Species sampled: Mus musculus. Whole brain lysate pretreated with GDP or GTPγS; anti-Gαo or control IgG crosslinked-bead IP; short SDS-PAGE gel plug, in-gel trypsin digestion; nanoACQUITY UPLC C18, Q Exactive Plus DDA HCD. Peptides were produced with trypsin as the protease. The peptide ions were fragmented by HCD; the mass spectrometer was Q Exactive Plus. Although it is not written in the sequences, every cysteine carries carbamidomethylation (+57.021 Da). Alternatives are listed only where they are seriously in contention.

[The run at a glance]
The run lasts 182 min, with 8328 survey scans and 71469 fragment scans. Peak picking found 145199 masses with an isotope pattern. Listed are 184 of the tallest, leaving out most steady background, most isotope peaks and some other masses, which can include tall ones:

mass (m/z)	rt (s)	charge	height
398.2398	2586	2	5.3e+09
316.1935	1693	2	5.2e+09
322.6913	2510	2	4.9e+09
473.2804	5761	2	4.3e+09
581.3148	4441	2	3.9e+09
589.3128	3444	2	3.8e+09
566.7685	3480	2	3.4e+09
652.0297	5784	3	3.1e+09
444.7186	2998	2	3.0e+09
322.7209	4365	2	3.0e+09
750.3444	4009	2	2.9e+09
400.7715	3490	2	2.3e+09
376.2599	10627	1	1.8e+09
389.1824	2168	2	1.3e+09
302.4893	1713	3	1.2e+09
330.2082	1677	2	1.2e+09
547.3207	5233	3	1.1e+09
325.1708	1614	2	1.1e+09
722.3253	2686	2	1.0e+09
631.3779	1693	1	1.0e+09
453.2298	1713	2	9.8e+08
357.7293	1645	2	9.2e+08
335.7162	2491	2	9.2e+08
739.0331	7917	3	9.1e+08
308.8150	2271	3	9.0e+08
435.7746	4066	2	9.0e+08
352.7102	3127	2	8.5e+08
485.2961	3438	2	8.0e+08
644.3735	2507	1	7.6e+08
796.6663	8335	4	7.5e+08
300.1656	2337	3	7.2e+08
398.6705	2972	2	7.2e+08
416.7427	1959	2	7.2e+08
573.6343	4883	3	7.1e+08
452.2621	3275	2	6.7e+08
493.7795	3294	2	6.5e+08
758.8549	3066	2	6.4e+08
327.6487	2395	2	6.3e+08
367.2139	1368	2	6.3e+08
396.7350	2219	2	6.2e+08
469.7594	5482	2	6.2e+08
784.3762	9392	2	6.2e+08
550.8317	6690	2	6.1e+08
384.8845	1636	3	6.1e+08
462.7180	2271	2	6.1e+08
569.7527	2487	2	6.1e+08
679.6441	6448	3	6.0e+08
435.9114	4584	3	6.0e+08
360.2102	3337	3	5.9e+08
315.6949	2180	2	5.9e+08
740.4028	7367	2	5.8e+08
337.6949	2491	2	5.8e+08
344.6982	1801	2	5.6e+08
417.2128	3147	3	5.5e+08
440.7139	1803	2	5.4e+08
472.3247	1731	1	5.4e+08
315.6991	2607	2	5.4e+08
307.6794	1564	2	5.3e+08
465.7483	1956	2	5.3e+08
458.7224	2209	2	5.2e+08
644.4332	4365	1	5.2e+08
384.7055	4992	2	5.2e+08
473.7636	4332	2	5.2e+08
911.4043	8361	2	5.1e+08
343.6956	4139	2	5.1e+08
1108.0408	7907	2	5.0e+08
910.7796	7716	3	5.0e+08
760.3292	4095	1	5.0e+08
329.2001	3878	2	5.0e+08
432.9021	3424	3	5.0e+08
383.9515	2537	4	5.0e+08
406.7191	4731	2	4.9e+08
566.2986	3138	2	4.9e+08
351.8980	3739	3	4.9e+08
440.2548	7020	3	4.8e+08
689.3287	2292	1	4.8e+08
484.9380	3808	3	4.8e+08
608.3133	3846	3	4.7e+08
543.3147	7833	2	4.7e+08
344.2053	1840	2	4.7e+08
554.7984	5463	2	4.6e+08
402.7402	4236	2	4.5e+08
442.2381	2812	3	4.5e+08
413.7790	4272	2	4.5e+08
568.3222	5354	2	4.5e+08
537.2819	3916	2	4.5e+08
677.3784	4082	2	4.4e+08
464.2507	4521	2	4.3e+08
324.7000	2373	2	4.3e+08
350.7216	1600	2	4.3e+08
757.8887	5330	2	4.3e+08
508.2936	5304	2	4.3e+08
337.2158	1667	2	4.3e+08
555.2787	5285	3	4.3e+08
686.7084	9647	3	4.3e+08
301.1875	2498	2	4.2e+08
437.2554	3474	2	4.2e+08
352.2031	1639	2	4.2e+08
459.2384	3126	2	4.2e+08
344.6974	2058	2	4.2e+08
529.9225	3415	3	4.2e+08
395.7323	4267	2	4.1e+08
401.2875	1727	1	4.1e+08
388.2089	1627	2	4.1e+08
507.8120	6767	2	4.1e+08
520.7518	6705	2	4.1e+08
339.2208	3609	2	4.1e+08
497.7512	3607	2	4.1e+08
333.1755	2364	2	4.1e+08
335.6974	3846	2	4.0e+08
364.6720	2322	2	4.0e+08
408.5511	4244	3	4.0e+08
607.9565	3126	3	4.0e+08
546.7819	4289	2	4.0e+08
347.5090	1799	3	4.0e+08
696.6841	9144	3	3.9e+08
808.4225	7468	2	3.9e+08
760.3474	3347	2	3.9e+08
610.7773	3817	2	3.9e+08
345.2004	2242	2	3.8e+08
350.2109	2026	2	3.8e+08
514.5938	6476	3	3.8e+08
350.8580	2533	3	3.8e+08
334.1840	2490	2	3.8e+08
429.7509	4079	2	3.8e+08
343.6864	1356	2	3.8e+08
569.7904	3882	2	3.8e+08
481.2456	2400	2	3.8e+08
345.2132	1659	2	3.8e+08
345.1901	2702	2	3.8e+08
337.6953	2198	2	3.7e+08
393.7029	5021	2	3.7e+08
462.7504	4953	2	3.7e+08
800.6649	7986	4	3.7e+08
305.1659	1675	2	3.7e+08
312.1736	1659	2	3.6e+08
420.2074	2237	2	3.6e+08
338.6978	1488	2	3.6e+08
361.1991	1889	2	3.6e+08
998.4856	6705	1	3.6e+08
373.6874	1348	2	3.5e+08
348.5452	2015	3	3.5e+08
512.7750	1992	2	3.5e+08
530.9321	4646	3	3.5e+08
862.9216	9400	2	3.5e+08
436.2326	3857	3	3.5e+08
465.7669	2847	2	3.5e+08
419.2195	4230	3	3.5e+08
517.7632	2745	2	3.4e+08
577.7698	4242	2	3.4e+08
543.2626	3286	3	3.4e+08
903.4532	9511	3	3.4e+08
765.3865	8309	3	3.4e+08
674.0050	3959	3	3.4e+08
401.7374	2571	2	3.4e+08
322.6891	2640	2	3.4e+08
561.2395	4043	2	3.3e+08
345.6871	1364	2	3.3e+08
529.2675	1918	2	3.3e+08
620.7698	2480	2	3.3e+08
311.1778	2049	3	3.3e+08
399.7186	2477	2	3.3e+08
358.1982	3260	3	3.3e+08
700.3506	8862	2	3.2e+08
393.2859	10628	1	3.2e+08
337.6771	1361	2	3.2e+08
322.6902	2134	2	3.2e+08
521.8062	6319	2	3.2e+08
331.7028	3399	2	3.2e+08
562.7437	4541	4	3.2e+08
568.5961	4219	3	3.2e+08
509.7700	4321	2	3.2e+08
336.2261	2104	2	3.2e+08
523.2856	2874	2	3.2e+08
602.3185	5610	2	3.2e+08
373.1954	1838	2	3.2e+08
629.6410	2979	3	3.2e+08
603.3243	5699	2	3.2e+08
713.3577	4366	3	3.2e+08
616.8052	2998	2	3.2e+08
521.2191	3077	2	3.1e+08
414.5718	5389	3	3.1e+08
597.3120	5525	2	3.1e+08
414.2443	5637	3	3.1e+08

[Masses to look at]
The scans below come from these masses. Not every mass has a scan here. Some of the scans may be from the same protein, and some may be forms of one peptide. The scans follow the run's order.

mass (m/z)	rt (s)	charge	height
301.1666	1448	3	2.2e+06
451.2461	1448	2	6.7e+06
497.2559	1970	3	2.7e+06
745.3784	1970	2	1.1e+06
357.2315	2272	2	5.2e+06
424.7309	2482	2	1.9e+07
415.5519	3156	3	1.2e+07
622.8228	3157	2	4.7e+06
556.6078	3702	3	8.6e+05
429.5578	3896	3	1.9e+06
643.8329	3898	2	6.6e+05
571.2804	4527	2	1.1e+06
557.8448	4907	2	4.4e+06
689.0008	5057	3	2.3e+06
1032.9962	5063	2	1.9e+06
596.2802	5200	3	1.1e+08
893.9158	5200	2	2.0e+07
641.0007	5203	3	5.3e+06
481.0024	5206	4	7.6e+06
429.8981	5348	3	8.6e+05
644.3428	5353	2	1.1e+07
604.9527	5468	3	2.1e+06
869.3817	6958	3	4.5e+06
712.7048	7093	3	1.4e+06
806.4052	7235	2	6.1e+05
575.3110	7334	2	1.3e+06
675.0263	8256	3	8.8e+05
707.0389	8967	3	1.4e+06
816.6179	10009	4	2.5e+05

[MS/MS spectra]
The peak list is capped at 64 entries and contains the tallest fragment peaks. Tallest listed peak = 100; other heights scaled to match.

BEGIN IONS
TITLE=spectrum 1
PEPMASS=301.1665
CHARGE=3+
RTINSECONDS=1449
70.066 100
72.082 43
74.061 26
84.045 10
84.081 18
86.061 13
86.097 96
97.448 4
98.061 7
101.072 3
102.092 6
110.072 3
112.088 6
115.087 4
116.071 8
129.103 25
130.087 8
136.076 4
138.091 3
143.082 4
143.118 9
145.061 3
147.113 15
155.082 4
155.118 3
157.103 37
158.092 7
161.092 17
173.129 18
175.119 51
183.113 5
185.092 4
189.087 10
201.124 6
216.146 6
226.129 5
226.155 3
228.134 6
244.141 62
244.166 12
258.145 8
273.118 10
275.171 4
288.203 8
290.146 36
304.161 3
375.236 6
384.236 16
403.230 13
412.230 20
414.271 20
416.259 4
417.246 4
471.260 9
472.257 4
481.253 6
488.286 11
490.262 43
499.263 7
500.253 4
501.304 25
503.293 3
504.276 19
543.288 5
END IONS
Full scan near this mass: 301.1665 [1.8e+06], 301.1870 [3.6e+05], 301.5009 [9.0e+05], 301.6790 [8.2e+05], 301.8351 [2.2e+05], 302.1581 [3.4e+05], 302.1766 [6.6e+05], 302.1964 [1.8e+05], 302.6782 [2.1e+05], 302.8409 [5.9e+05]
Likeliest peptide: RSPASIDR (confidence 0.99)
From: Signal-induced proliferation-associated 1-like protein 1 (Sipa1l1, Q8C0T5)
Peak labels:
ion	m/z
imm P	70.07
imm L/I	86.10
b2	244.14
y1	175.12
y4	490.26
y2	290.15
b4	412.23
SI-CO internal	173.13
a4	384.24
y3	403.23
y2-NH3	273.12
y1-NH3	158.09
b5	499.26
imm R-NH3	112.09
a2	216.15
b5-H2O	481.25
SI internal	201.12
y5-H2O	543.29
SI-H2O internal	183.11
b2-H2O	226.13
SP internal	185.09
y4-H2O	472.26

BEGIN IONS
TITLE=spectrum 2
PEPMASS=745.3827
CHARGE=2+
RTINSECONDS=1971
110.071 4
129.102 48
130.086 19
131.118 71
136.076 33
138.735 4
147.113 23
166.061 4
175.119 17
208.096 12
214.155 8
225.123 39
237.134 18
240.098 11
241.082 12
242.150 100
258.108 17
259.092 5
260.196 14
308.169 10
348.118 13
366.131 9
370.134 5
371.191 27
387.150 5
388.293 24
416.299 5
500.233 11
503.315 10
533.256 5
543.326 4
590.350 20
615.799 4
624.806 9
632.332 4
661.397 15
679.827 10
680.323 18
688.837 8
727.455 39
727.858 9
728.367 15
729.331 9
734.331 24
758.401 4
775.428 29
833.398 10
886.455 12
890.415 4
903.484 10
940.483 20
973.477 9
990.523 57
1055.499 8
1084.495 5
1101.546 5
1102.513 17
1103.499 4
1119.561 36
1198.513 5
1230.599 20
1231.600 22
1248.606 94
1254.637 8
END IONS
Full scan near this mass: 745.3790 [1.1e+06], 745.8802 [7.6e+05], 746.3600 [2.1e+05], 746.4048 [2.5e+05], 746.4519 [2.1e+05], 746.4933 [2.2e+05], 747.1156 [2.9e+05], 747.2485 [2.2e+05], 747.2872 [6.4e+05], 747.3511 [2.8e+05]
Likeliest peptide: LQEESQNASDKLK (confidence 0.90)
From: Signal-induced proliferation-associated 1-like protein 1 (Sipa1l1, Q8C0T5)
Peak labels:
ion	m/z
b2	242.15
y11	1248.61
y9	990.52
y1-H2O	129.10
b2-NH3	225.12
y10	1119.56
y7	775.43
b3	371.19
y3	388.29
y1	147.11
y11-NH3	1231.60
y11-H2O	1230.60
y5	590.35
y1-NH3	130.09
y12-NH3 2+	680.32
QE internal	258.11
y6	661.40
y2	260.20
EE-H2O internal	241.08
y8-NH3	886.46
b4	500.23
QE-H2O internal	240.10
y4	503.32
y8	903.48
y12-H2O 2+	679.83
y11 2+	624.81
y9-NH3	973.48
y12 2+	688.84
a2	214.16
EE internal	259.09
QEE internal	387.15
y10-H2O	1101.55
y7-NH3	758.40
y11-H2O 2+	615.80

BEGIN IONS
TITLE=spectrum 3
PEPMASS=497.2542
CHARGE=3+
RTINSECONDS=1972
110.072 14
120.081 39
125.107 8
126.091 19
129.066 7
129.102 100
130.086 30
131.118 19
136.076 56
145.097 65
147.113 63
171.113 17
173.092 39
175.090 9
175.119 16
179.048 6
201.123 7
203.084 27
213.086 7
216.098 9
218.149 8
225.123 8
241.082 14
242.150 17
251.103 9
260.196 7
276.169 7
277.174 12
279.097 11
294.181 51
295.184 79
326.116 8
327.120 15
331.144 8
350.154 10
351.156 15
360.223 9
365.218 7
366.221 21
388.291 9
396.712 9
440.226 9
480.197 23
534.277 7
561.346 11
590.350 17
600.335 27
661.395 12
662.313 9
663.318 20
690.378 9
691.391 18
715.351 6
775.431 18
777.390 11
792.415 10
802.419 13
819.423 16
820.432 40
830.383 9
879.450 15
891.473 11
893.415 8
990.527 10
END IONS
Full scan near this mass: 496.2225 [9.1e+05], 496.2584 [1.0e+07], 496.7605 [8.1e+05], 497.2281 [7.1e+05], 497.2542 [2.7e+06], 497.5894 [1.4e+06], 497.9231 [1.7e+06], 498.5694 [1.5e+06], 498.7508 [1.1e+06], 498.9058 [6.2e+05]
Same neutral mass as scan 2, in a different charge state and at about the same time. Shared peaks include scan 2's b2, y1, y2, y3, y5, y7 and y9.
Likeliest peptide: LQEESQNASDKLK (confidence 0.99)
From: Signal-induced proliferation-associated 1-like protein 1 (Sipa1l1, Q8C0T5)
Peak labels:
ion	m/z
y1-H2O	129.10
y1	147.11
y1-NH3	130.09
b12-H2O 2+	663.32
y7	775.43
b2	242.15
y5	590.35
y9	990.53
y3	388.29
b2-NH3	225.12
y2	260.20

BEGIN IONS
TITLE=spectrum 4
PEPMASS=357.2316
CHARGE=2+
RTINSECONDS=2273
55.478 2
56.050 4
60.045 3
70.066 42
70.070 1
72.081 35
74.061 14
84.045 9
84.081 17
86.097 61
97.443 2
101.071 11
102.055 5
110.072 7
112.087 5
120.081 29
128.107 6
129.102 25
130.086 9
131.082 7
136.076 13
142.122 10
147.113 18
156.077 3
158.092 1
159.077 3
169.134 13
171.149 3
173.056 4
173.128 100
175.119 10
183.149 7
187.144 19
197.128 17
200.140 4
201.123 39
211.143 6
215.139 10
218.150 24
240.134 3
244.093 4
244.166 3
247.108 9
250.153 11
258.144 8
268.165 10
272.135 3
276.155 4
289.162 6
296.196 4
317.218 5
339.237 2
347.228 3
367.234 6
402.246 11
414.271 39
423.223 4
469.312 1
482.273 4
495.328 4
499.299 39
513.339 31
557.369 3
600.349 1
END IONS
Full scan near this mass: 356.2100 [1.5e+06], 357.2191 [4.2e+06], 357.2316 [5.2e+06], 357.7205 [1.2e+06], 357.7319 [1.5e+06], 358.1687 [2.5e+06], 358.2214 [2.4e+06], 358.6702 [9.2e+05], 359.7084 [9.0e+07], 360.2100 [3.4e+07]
Likeliest peptide: TVVPVAK (confidence 0.99)
From: Ketimine reductase mu-crystallin (Crym, O54983)
Peak labels:
ion	m/z
a2	173.13
imm P	70.07
b2	201.12
y4	414.27
imm V	72.08
y5	513.34
y1-H2O	129.10
y2	218.15
y1	147.11
imm K-NH3	84.08
VP internal	197.13
a1	74.06
VP-CO internal	169.13
PVA internal	268.17
y1-NH3	130.09
VPVA internal	367.23
y3	317.22
VVP internal	296.20
y2-H2O	200.14

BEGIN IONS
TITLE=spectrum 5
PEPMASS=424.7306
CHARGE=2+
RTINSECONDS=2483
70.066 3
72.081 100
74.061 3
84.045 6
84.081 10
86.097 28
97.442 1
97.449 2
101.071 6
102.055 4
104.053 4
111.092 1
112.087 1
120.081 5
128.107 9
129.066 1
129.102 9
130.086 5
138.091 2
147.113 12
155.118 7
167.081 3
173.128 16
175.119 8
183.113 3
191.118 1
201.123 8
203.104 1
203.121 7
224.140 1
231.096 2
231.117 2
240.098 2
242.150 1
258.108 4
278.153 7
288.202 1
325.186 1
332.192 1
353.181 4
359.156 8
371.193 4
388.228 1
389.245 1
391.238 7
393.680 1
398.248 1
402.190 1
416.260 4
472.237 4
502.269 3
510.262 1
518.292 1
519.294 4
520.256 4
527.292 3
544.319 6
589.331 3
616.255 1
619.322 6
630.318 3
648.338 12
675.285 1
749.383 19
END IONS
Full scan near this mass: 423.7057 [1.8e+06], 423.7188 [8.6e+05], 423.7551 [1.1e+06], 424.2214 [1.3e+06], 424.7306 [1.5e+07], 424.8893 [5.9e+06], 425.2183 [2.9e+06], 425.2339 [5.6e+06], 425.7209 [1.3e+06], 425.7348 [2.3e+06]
Likeliest peptide: VTEQLMK (confidence 0.99)
From: Signal-induced proliferation-associated 1-like protein 1 (Sipa1l1, Q8C0T5)
Peak labels:
ion	m/z
imm V	72.08
imm L/I	86.10
y6	749.38
a2	173.13
y5	648.34
y1	147.11
imm K-NH3	84.08
y1-H2O	129.10
TEQ internal	359.16
b2	201.12
y2	278.15
y3	391.24
imm Q	101.07
imm E-H2O	84.05
y1-NH3	130.09
TEQL internal	472.24
EQL internal	371.19
imm E	102.06
EQ internal	258.11
y4	519.29
EQL-H2O internal	353.18
imm M	104.05
b2-H2O	183.11
imm T	74.06
y4-NH3	502.27
EQ-H2O internal	240.10
TE internal	231.10
TE-CO internal	203.10
QL internal	242.15

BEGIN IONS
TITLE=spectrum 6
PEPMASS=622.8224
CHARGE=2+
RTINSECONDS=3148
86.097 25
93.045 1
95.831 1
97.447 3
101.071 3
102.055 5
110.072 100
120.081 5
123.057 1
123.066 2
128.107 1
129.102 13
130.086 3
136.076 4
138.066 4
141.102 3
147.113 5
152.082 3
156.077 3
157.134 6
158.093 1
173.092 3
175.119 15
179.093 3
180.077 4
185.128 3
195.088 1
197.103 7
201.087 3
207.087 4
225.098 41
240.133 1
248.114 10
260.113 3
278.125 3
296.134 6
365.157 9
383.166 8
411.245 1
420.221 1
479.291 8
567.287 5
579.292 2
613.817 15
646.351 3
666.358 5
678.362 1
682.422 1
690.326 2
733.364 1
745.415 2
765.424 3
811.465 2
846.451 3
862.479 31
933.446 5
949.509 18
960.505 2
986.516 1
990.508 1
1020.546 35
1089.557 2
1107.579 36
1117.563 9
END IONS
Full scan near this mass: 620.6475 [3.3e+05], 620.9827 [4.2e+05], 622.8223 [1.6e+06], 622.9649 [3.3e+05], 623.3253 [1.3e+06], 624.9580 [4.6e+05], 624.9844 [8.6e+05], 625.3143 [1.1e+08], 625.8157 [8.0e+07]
Likeliest peptide: HSASPVVFSSAR (confidence 0.99)
From: Signal-induced proliferation-associated 1-like protein 1 (Sipa1l1, Q8C0T5)
Peak labels:
ion	m/z
imm H	110.07
b2	225.10
y11	1107.58
y10	1020.55
y8	862.48
y9	949.51
y1	175.12
precursor-H2O 2+	613.82
b4-H2O	365.16
b4	383.17
a2	197.10
b3	296.13
y5	567.29
y6	666.36
imm F	120.08
b2-H2O	207.09
b3-H2O	278.13
y7	765.42
y11-H2O	1089.56
b6	579.29
y4	420.22
y1-NH3	158.09
b7	678.36

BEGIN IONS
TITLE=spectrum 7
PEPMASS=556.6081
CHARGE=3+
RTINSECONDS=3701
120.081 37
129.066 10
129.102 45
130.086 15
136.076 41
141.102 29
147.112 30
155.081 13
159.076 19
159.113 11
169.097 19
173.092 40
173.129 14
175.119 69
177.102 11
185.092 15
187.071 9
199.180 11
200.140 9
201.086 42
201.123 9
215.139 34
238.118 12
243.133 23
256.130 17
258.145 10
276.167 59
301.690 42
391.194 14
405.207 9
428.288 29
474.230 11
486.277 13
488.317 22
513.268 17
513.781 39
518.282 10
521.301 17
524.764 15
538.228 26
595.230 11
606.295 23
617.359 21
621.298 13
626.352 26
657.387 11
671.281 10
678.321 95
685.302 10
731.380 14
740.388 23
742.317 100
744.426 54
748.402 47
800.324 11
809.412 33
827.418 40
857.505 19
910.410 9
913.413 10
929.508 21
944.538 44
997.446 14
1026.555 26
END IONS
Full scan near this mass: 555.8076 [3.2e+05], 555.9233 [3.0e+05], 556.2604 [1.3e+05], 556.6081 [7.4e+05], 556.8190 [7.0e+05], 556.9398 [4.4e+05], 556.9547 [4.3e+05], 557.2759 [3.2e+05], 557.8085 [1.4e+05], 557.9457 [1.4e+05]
Likeliest peptide: KPEGTINSVGFM(+15.99)DTR (confidence 0.99)
From: Signal-induced proliferation-associated 1-like protein 1 (Sipa1l1, Q8C0T5)
Peak labels:
ion	m/z
y6	742.32
y6-CH4SO	678.32
y1	175.12
y2	276.17
b8	827.42
imm F	120.08
b8-H2O	809.41
b6	626.35
y4	538.23
b7	740.39
b3-H2O 2+	169.10
b5	513.27
y3	391.19
y5-CH4SO	621.30
y4-CH4SO	474.23
y5	685.30
y8-H2O	910.41
b8-H2O 2+	405.21

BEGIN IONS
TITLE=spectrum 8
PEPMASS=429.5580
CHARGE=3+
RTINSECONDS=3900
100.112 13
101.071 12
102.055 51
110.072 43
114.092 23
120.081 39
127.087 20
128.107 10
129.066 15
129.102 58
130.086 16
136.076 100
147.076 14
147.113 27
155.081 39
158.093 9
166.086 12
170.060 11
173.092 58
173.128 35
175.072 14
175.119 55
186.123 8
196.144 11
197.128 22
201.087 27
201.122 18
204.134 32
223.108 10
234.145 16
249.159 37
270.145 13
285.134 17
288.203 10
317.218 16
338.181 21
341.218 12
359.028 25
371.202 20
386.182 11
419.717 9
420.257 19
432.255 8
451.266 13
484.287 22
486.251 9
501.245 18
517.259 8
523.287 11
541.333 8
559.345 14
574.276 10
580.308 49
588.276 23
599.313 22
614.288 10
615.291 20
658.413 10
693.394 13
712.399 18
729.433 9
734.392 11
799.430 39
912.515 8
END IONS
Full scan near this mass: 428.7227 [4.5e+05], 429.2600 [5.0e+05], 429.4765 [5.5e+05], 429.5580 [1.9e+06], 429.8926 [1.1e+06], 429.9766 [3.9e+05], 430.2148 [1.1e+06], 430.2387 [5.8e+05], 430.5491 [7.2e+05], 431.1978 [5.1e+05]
Likeliest peptide: AESSLSLDIHSK (confidence 0.99)
From: Signal-induced proliferation-associated 1-like protein 1 (Sipa1l1, Q8C0T5)
Peak labels:
ion	m/z
a2	173.09
y1-H2O	129.10
imm E	102.06
imm H	110.07
y7	799.43
y1	147.11
b2	201.09
y5	599.31
y4	484.29
IHS internal	338.18
y3	371.20
y6	712.40
y1-NH3	130.09
y2	234.15
y8	912.52

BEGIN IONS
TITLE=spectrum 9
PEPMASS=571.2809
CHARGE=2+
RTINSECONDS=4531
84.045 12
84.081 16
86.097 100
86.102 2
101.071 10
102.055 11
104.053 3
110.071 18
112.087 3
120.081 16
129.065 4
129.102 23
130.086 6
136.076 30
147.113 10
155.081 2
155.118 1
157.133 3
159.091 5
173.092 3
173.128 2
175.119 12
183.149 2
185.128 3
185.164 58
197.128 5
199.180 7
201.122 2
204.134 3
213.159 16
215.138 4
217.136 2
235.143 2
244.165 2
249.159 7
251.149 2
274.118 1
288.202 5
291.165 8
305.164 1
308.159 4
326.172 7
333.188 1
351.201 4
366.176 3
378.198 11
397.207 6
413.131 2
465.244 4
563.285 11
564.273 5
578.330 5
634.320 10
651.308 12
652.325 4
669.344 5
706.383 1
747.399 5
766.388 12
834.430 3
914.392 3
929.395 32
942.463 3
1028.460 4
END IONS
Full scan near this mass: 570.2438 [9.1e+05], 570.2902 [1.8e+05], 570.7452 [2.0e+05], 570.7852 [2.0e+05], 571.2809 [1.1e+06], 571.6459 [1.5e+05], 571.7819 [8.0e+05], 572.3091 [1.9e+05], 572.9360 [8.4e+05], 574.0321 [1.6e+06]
Likeliest peptide: LVYDSWSSGK (confidence 0.99)
From: Ketimine reductase mu-crystallin (Crym, O54983)
Peak labels:
ion	m/z
imm L/I	86.10
a2	185.16
y8	929.40
imm Y	136.08
y1-H2O	129.10
b2	213.16
imm K-NH3	84.08
y6	651.31
y4	378.20
y1	147.11
y3	291.17
y1-NH3	130.09
y5	564.27
imm W	159.09
y9	1028.46
y2	204.13
SW internal	274.12

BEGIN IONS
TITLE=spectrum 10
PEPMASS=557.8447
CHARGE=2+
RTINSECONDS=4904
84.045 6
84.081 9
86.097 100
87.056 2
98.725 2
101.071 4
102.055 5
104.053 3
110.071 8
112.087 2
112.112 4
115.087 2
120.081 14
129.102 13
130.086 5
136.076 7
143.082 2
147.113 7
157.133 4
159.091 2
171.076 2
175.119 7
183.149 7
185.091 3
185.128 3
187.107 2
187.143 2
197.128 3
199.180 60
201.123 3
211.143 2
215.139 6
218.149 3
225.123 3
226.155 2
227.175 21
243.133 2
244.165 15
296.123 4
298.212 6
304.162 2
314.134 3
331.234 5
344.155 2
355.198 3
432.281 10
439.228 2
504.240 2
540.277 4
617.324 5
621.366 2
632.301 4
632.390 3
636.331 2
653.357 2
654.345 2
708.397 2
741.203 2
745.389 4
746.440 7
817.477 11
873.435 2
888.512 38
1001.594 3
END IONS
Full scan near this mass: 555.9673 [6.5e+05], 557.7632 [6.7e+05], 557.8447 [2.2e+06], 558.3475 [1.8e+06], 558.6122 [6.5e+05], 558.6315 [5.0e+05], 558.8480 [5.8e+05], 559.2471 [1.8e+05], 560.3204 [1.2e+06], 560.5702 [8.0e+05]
Likeliest peptide: IIAANSITLAK (confidence 0.99)
From: Inositol monophosphatase 1 (Impa1, O55023)
Peak labels:
ion	m/z
imm L/I	86.10
a2	199.18
y9	888.51
b2	227.18
y1-H2O	129.10
y8	817.48
y4	432.28
imm K-NH3	84.08
y7	746.44
y1	147.11
b3	298.21
IT internal	215.14
y1-NH3	130.09
y3	331.23
IA-CO internal	157.13
IA internal	185.13
y2	218.15
y2-NH3	201.12
IT-H2O internal	197.13
y10	1001.59
y6	632.39
IT-CO internal	187.14
imm N	87.06
AA-CO internal	115.09
AANS internal	344.16
AA internal	143.08

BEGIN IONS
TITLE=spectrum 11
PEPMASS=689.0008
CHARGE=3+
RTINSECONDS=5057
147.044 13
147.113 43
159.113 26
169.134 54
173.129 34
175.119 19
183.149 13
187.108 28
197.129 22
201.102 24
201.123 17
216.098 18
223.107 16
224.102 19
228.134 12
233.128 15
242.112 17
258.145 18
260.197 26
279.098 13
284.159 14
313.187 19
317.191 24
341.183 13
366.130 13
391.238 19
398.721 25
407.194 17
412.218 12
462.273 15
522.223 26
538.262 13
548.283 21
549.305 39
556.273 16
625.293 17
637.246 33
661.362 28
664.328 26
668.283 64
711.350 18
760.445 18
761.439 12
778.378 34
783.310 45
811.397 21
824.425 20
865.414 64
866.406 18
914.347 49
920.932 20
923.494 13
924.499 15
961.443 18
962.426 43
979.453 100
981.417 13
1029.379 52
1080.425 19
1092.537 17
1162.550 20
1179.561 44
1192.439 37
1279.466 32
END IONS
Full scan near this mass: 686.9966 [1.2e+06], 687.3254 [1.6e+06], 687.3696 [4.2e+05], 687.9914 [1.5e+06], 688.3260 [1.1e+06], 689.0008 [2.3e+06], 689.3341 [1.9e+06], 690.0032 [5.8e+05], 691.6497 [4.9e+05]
Likeliest peptide: GSPVSQGSSVSLNSNDSAMLK (confidence 0.99)
From: Signal-induced proliferation-associated 1-like protein 1 (Sipa1l1, Q8C0T5)
Peak labels:
ion	m/z
y9	979.45
y8	865.41
y11	1179.56
y9-NH3	962.43
y1	147.11
y5	549.31
y7	778.38
y6	664.33
y2	260.20
y11-NH3	1162.55
b3-H2O	224.10
y3	391.24
a4	313.19
y9-H2O	961.44
b3	242.11
y10	1092.54
b6	556.27
y4	462.27
SPV internal	284.16
b6-H2O	538.26
b4	341.18
PVSQ internal	412.22

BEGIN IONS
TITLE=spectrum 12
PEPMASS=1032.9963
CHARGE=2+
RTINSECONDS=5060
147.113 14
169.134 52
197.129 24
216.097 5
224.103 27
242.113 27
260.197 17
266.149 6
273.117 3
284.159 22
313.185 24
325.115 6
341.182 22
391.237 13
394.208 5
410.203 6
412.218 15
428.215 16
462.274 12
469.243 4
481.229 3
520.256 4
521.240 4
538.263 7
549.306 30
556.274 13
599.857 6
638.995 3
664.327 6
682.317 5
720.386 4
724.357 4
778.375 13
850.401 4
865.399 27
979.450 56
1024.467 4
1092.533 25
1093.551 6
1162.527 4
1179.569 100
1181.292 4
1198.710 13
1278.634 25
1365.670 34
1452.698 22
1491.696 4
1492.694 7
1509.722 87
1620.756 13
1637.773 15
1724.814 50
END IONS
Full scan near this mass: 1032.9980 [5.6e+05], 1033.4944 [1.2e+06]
The same neutral mass as scan 11, at another charge and at about the same time. Recurring here: that scan's y4, y5, y6, y7, y8, y9, y10 and y11.
Likeliest peptide: GSPVSQGSSVSLNSNDSAMLK (confidence 0.99)
From: Signal-induced proliferation-associated 1-like protein 1 (Sipa1l1, Q8C0T5)
Peak labels:
ion	m/z
y11	1179.57
y15	1509.72
y9	979.45
PV-CO internal	169.13
y17	1724.81
y13	1365.67
y5	549.31
b3	242.11
b3-H2O	224.10
y8	865.40
y12	1278.63
y10	1092.53
PV internal	197.13
a4	313.19
y14	1452.70
b4	341.18
SPV internal	284.16
y2	260.20
b5	428.22
y16	1637.77
PVSQ internal	412.22
y1	147.11
b6	556.27
y3	391.24
y16-NH3	1620.76
y7	778.38
y4	462.27
b6-H2O	538.26
y15-NH3	1492.69
b5-H2O	410.20
y6	664.33
SPV-H2O internal	266.15
SQ internal	216.10
b8-H2O	682.32
y11-NH3	1162.53
y15-H2O	1491.70
PVSQG internal	469.24
SQG internal	273.12

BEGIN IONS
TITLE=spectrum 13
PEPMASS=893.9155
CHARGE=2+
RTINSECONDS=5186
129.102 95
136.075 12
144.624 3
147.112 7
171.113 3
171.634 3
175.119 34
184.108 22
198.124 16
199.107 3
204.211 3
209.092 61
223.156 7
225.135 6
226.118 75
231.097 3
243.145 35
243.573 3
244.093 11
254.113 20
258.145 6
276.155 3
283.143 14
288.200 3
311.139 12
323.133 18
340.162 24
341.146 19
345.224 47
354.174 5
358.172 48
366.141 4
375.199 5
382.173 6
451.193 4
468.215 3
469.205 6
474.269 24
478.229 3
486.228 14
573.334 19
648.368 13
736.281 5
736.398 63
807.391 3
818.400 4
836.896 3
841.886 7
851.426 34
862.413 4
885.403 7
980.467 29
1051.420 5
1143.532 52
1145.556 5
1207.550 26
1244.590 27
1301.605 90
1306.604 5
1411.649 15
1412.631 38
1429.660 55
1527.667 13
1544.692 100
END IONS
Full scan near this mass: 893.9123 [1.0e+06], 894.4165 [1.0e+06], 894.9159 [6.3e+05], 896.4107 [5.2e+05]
Likeliest peptide: NKDQGTYEDYVEGLR (confidence 0.99)
From: Myosin light polypeptide 6 (Myl6, Q60605)
Peak labels:
ion	m/z
y13	1544.69
y11	1301.61
b2-NH3	226.12
y6	736.40
y12	1429.66
y9	1143.53
b3	358.17
y3	345.22
y12-NH3	1412.63
b2	243.15
y1	175.12
y7	851.43
y8	980.47
y10	1244.59
y4	474.27
b3-H2O	340.16
b3-NH3	341.15
y5	573.33
y12-H2O	1411.65
b4	486.23
y13-NH3	1527.67
imm Y	136.08
DQ internal	244.09
precursor-NH3 2+	885.40
b2-H2O	225.14
b4-NH3	469.21
y14 2+	836.90
b4-H2O	468.22
GL internal	171.11
y2	288.20

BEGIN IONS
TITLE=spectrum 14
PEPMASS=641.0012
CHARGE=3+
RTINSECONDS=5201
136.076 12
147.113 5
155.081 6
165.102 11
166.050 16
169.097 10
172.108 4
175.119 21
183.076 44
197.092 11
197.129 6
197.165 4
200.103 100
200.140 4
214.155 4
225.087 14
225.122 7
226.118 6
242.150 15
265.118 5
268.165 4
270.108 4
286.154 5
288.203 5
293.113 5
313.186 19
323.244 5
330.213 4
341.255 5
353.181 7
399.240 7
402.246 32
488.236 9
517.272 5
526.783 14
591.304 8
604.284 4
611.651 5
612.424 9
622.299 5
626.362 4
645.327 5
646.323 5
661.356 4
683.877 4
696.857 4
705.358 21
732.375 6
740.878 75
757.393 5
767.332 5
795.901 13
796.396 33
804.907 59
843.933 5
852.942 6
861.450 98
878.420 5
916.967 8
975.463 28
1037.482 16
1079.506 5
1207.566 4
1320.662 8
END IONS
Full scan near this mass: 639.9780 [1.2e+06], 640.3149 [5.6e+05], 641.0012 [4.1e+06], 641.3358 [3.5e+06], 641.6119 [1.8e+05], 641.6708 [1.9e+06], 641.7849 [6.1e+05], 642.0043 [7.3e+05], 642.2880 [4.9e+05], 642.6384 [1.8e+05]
Likeliest peptide: AQLQAEVEHLREDNLR (confidence 0.99)
From: Signal-induced proliferation-associated 1-like protein 1 (Sipa1l1, Q8C0T5)
Peak labels:
ion	m/z
b2	200.10
y14 2+	861.45
y12 2+	740.88
y13 2+	804.91
b2-NH3	183.08
y13-NH3 2+	796.40
y3	402.25
y1	175.12
y11 2+	705.36
b3	313.19
QL internal	242.15
y8 2+	526.78
y13-H2O 2+	795.90
y15-NH3 2+	916.97
y9 2+	591.30
y14-NH3 2+	852.94
y4	517.27
y2	288.20
a2	172.11
QL-CO internal	214.16

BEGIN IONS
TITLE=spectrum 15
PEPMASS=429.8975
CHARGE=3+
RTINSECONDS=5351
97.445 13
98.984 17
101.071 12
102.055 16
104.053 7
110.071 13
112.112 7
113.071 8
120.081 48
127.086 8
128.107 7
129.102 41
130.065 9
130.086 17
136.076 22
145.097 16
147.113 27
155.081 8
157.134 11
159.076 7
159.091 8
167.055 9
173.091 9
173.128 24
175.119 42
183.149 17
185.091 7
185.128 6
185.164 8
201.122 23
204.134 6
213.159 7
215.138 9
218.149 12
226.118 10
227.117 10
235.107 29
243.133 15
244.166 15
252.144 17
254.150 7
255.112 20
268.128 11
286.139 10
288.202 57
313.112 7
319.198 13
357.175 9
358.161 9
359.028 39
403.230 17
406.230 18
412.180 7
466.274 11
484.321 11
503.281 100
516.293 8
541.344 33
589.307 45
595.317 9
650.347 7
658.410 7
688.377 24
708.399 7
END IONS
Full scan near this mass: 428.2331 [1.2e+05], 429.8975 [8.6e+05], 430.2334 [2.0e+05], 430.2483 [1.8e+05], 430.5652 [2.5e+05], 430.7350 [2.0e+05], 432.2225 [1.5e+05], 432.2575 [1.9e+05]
Likeliest peptide: GSVLEDAIPSTAK (confidence 0.90)
From: Signal-induced proliferation-associated 1-like protein 1 (Sipa1l1, Q8C0T5)
Peak labels:
ion	m/z
y5	503.28
y1-H2O	129.10
y1	147.11
y2-NH3	201.12
y4	406.23
y5 2+	252.14
y1-NH3	130.09
imm E	102.06
y3	319.20
y2	218.15
PST-H2O internal	268.13
b3-H2O	226.12
PST internal	286.14
LED internal	358.16
PSTA internal	357.18

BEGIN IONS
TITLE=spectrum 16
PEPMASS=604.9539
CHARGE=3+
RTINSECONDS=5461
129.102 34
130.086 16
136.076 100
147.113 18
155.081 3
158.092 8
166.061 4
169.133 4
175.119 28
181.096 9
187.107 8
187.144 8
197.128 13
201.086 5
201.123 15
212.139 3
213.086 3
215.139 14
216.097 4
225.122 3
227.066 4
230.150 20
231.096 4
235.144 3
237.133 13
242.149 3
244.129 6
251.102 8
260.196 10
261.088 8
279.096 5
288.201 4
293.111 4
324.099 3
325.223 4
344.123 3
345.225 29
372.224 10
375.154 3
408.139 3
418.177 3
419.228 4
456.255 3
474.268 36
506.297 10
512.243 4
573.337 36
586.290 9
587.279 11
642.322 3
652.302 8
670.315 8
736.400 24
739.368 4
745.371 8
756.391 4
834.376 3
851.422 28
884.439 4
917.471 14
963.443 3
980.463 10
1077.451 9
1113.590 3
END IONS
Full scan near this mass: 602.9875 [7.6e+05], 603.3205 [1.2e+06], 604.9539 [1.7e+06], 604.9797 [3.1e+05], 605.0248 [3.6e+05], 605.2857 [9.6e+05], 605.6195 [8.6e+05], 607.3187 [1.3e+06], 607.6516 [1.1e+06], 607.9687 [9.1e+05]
Compared with scan 13, the neutral mass is about 26.02 Da heavier. The peaks in common include scan 13's y1, y2, y3, y4, y5, y6, y7 and y8. Shifted by that mass: scan 13's b4 to 512.24.
Likeliest peptide: (+26.02)-NKDQGTYEDYVEGLR (confidence 0.85)
From: Myosin light polypeptide 6 (Myl6, Q60605)
Peak labels:
ion	m/z
imm Y	136.08
y4	474.27
y5	573.34
y3	345.23
y1	175.12
y7	851.42
y6	736.40
y8	980.46
b9	1077.45
b6-H2O	652.30
DY-CO internal	251.10
b6	670.32
y1-NH3	158.09
KD internal	244.13
DY internal	279.10
y2	288.20
b4	512.24
YE internal	293.11
y8-NH3	963.44
a6	642.32
YED internal	408.14
y4-H2O	456.26

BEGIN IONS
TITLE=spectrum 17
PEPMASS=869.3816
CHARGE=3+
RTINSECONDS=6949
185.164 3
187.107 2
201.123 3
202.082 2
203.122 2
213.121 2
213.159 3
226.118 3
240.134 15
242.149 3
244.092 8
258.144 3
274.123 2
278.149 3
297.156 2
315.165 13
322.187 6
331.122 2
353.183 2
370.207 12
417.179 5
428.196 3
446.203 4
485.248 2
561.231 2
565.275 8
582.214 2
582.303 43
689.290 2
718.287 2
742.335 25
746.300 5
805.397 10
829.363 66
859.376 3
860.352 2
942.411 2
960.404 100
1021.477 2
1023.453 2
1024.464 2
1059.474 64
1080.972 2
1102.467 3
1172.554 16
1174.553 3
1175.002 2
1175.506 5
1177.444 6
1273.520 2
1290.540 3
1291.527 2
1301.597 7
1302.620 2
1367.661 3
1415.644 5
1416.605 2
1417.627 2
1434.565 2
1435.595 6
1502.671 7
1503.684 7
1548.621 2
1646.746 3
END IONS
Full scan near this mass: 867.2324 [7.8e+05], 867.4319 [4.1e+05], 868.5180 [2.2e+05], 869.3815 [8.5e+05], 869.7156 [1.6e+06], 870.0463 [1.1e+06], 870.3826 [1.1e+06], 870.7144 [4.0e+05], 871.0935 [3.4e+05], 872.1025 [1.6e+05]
Likeliest peptide: GSLGMDQGDDKSNELVMSCPYFR (confidence 0.99)
From: Signal-induced proliferation-associated 1-like protein 1 (Sipa1l1, Q8C0T5)
Peak labels:
ion	m/z
y7	960.40
y6	829.36
y8	1059.47
y4	582.30
y5	742.34
y9	1172.55
b3-H2O	240.13
b4	315.17
y4-NH3	565.28
DQ internal	244.09
y10	1301.60
y12 isotope	1503.68
y12	1502.67
y2	322.19
y20 2+ isotope	1175.51
LGMD internal	417.18
y11	1415.64
b5	446.20
SL internal	201.12
b3	258.14
b5-H2O	428.20
LV-CO internal	185.16
b16	1646.75
LV internal	213.16
y18 2+	1080.97
b14	1434.57
SNE internal	331.12
b6	561.23
b4-H2O	297.16
y20 2+	1175.00
b7	689.29
y17 2+	1023.45
SN internal	202.08
y3	485.25

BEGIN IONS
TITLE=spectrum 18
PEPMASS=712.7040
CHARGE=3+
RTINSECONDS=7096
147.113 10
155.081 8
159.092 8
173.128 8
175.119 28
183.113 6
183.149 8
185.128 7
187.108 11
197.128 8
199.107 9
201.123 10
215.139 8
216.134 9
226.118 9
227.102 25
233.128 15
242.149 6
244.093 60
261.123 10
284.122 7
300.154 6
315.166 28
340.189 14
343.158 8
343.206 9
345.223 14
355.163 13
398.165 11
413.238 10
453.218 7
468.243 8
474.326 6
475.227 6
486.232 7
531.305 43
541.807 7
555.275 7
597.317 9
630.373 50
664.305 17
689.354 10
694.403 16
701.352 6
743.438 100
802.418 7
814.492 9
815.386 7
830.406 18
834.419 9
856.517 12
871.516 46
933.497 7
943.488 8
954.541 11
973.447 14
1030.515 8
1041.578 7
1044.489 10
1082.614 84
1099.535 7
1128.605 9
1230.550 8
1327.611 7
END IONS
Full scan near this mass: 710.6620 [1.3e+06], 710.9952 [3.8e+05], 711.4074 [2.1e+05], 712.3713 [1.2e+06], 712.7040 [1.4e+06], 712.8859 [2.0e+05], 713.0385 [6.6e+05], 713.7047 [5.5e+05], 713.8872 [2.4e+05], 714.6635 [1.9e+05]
Likeliest peptide: SKPYPGAELSSM(+15.99)GAIVWAVR via the M+1 peak (confidence 0.99)
From: Signal-induced proliferation-associated 1-like protein 1 (Sipa1l1, Q8C0T5)
Peak labels:
ion	m/z
y5	630.37
y8	871.52
y4	531.31
y1	175.12
b8	830.41
y3	345.22
PGAE internal	355.16
y7	814.49
b2	216.13
PGA internal	226.12
b2-NH3	199.11
imm W	159.09
b10	1030.52
b9	943.49
PGAEL internal	468.24
y10-CH4SO	1041.58
PGAELS internal	555.28
PYPGA internal	486.23
b11-H2O	1099.54
GAI internal	242.15

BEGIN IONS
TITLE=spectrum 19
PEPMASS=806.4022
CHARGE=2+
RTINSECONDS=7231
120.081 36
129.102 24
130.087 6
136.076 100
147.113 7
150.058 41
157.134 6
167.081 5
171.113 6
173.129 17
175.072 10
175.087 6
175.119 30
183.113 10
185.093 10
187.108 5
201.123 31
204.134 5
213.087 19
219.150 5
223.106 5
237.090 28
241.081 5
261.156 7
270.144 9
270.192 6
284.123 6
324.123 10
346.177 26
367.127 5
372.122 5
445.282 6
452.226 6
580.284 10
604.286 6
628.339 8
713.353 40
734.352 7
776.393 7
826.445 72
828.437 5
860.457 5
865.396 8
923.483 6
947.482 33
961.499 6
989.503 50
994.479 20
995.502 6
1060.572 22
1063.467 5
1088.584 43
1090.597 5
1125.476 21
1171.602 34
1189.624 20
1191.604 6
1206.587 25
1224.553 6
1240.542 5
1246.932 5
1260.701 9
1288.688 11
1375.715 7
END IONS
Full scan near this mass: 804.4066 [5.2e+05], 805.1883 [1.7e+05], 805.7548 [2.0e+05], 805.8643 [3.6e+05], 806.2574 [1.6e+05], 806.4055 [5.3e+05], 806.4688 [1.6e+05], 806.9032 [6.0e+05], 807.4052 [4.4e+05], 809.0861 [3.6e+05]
Likeliest peptide: RLSPGSDIYVTVSSM (confidence 0.99)
From: Signal-induced proliferation-associated 1-like protein 1 (Sipa1l1, Q8C0T5)
Peak labels:
ion	m/z
imm Y	136.08
b8	826.45
b9	989.50
b10	1088.58
y1	150.06
b7	713.35
b11-H2O	1171.60
LS internal	201.12
y2	237.09
a10	1060.57
b11	1189.62
LS-CO internal	173.13
b12	1288.69
SS internal	175.07
y3	324.12
SP internal	185.09
LS-H2O internal	183.11
a12	1260.70
b13	1375.72
b2	270.19
SP-H2O internal	167.08
VS internal	187.11

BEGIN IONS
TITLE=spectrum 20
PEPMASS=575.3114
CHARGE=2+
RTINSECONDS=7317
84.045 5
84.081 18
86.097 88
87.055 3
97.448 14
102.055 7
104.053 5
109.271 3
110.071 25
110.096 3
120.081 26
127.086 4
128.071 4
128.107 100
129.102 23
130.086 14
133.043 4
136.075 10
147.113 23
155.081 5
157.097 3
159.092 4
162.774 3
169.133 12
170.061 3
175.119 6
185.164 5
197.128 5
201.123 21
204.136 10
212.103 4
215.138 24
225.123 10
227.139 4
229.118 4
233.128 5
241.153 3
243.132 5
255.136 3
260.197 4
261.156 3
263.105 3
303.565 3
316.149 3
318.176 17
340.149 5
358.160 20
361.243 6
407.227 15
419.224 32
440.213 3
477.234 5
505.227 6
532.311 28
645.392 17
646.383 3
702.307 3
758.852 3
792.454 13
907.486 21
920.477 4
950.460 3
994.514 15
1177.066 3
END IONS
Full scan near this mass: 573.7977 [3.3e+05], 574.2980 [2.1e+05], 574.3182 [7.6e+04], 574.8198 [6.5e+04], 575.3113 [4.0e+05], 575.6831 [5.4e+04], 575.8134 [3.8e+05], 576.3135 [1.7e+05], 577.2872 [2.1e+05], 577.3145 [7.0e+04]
Likeliest peptide: (+42.01)-LSDFLITGGGK (confidence 0.90)
From: Signal-induced proliferation-associated 1-like protein 1 (Sipa1l1, Q8C0T5)
Peak labels:
ion	m/z
a1	128.11
imm L/I	86.10
y5	419.22
y6	532.31
imm F	120.08
a2	215.14
y1-H2O	129.10
y1	147.11
y9	907.49
b3	358.16
imm K-NH3	84.08
y4	318.18
y7	645.39
y10	994.51
y1-NH3	130.09
y8	792.45
b2-H2O	225.12
y2	204.14
b4	505.23
a4	477.23
b3-H2O	340.15
b2	243.13
y3	261.16

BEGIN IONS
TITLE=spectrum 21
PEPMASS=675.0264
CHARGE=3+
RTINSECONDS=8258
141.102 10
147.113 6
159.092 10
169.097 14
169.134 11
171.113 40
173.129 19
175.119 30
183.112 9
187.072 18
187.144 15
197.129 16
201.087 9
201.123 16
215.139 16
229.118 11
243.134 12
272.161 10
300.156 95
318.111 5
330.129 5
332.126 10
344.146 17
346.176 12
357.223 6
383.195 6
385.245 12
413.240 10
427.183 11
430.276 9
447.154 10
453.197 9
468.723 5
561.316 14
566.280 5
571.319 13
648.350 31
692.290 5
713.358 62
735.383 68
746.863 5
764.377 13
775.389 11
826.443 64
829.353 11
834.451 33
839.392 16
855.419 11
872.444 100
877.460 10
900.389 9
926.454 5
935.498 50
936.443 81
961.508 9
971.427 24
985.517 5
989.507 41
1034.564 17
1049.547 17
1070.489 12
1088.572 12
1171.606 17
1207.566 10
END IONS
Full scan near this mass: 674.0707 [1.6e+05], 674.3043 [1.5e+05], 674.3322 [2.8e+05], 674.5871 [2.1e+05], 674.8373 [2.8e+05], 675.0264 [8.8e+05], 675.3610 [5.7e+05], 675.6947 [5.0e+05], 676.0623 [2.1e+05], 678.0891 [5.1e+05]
Relative to scan 19, this peptide measures about 411.27 Da heavier. Recurring here: scan 19's b7, b8, b9 and b10. Shifted by that mass: that scan's y1 to 561.32 (y5 here), y2 to 648.35 (y6 here), y3 to 735.38 (y7 here).
Likeliest peptide: RLSPGSDIYVTVSSMALAR (confidence 0.99)
From: Signal-induced proliferation-associated 1-like protein 1 (Sipa1l1, Q8C0T5)
Peak labels:
ion	m/z
y7	735.38
b8	826.44
b7	713.36
y9	935.50
b9	989.51
y8	834.45
y6	648.35
y1	175.12
b11-H2O	1171.61
y10	1034.56
y5	561.32
b10	1088.57
y4	430.28
a9	961.51
b3	357.22

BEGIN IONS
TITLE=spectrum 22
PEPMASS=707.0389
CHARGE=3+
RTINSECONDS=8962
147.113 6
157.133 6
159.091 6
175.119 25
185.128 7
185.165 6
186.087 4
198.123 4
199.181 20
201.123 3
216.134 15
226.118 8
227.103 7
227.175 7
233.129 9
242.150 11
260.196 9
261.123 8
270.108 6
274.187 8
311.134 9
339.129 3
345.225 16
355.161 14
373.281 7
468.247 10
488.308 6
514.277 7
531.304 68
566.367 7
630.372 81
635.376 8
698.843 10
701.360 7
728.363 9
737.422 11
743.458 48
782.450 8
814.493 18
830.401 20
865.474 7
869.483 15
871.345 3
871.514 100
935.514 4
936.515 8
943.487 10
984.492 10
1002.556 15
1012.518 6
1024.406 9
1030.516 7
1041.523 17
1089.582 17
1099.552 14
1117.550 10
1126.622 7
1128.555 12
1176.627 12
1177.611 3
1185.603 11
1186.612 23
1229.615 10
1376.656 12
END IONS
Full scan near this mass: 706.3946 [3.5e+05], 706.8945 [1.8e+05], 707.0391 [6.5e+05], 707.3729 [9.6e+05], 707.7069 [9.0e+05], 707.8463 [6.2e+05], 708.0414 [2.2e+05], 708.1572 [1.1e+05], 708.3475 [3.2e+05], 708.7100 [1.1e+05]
Likeliest peptide: SKPYPGAELSSMGAIVWAVR (confidence 0.99)
From: Signal-induced proliferation-associated 1-like protein 1 (Sipa1l1, Q8C0T5)
Peak labels:
ion	m/z
y8	871.51
y5	630.37
y4	531.30
y6	743.46
y1	175.12
b8	830.40
y7	814.49
y10	1089.58
y3	345.23
y9	1002.56
b2	216.13
PGAE internal	355.16
b14	1376.66
y11	1176.63
GAI internal	242.15
PGAEL internal	468.25
b9	943.49
b11	1117.55
PY-CO internal	233.13
y2	274.19
PY internal	261.12
PGA internal	226.12
y4-NH3	514.28
b10	1030.52
AI internal	185.13
b7	701.36
b10-H2O	1012.52
imm W	159.09
AI-CO internal	157.13
b2-H2O	198.12
LS internal	201.12

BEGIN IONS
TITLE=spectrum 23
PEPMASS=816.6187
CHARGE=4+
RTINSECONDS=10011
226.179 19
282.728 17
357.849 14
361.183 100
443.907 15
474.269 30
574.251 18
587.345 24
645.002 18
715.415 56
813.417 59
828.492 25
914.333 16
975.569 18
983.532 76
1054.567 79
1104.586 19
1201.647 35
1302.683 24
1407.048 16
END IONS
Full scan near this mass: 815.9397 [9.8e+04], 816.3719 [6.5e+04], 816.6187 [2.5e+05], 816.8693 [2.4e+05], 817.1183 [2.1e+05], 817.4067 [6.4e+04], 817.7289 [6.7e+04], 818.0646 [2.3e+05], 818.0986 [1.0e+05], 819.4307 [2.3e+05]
Likeliest peptide: AGQSTEEEM(+15.99)YNNESAGPAFEEFLQLLGER via the M+1 peak (confidence 0.85)
From: Signal-induced proliferation-associated 1-like protein 1 (Sipa1l1, Q8C0T5)
Peak labels:
ion	m/z
y3	361.18
y6	715.42
y4	474.27
y7	828.49
y5	587.35
y9	1104.59
b6	574.25
y8	975.57

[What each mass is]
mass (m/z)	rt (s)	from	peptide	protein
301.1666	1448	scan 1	RSPASIDR	Sipa1l1
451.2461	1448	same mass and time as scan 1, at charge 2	RSPASIDR	Sipa1l1
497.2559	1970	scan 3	LQEESQNASDKLK	Sipa1l1
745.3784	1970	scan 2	LQEESQNASDKLK	Sipa1l1
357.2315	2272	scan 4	TVVPVAK	Crym
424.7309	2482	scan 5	VTEQLMK	Sipa1l1
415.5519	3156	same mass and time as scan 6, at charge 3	HSASPVVFSSAR	Sipa1l1
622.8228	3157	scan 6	HSASPVVFSSAR	Sipa1l1
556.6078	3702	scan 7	KPEGTINSVGFM(+15.99)DTR	Sipa1l1
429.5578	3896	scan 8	AESSLSLDIHSK	Sipa1l1
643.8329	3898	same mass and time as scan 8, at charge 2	AESSLSLDIHSK	Sipa1l1
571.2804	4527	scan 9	LVYDSWSSGK	Crym
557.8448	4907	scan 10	IIAANSITLAK	Impa1
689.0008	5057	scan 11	GSPVSQGSSVSLNSNDSAMLK	Sipa1l1
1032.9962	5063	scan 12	GSPVSQGSSVSLNSNDSAMLK	Sipa1l1
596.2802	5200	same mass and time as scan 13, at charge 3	NKDQGTYEDYVEGLR	Myl6
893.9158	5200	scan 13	NKDQGTYEDYVEGLR	Myl6
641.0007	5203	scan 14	AQLQAEVEHLREDNLR	Sipa1l1
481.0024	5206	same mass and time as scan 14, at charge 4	AQLQAEVEHLREDNLR	Sipa1l1
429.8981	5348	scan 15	GSVLEDAIPSTAK	Sipa1l1
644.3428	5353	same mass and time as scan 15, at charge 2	GSVLEDAIPSTAK	Sipa1l1
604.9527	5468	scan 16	(+26.02)-NKDQGTYEDYVEGLR	Myl6
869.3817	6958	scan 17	GSLGMDQGDDKSNELVMSCPYFR	Sipa1l1
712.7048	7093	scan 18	SKPYPGAELSSM(+15.99)GAIVWAVR via the M+1 peak	Sipa1l1
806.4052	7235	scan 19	RLSPGSDIYVTVSSM	Sipa1l1
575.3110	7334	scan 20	(+42.01)-LSDFLITGGGK	Sipa1l1
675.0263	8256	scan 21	RLSPGSDIYVTVSSMALAR	Sipa1l1
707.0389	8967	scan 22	SKPYPGAELSSMGAIVWAVR	Sipa1l1
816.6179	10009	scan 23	AGQSTEEEM(+15.99)YNNESAGPAFEEFLQLLGER via the M+1 peak	Sipa1l1

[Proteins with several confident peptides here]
- Scans 1, 2, 3, 5, 6, 7, 8, 11, 12, 14, 15, 17, 18, 19, 20, 21, 22 and 23: 15 peptides of Signal-induced proliferation-associated 1-like protein 1 (Sipa1l1, Q8C0T5). These scans cover residues 113-133, 243-253, 396-418, 549-561, 595-601, 620-648, 845-864, 1125-1143, 1180-1187, 1367-1378, 1409-1420, 1468-1482 and 1741-1769 of its 1782 residues.
- Scans 4 and 9: 2 peptides of Ketimine reductase mu-crystallin (Crym, O54983). These scans cover residues 48-54 and 304-313 of its 313 residues.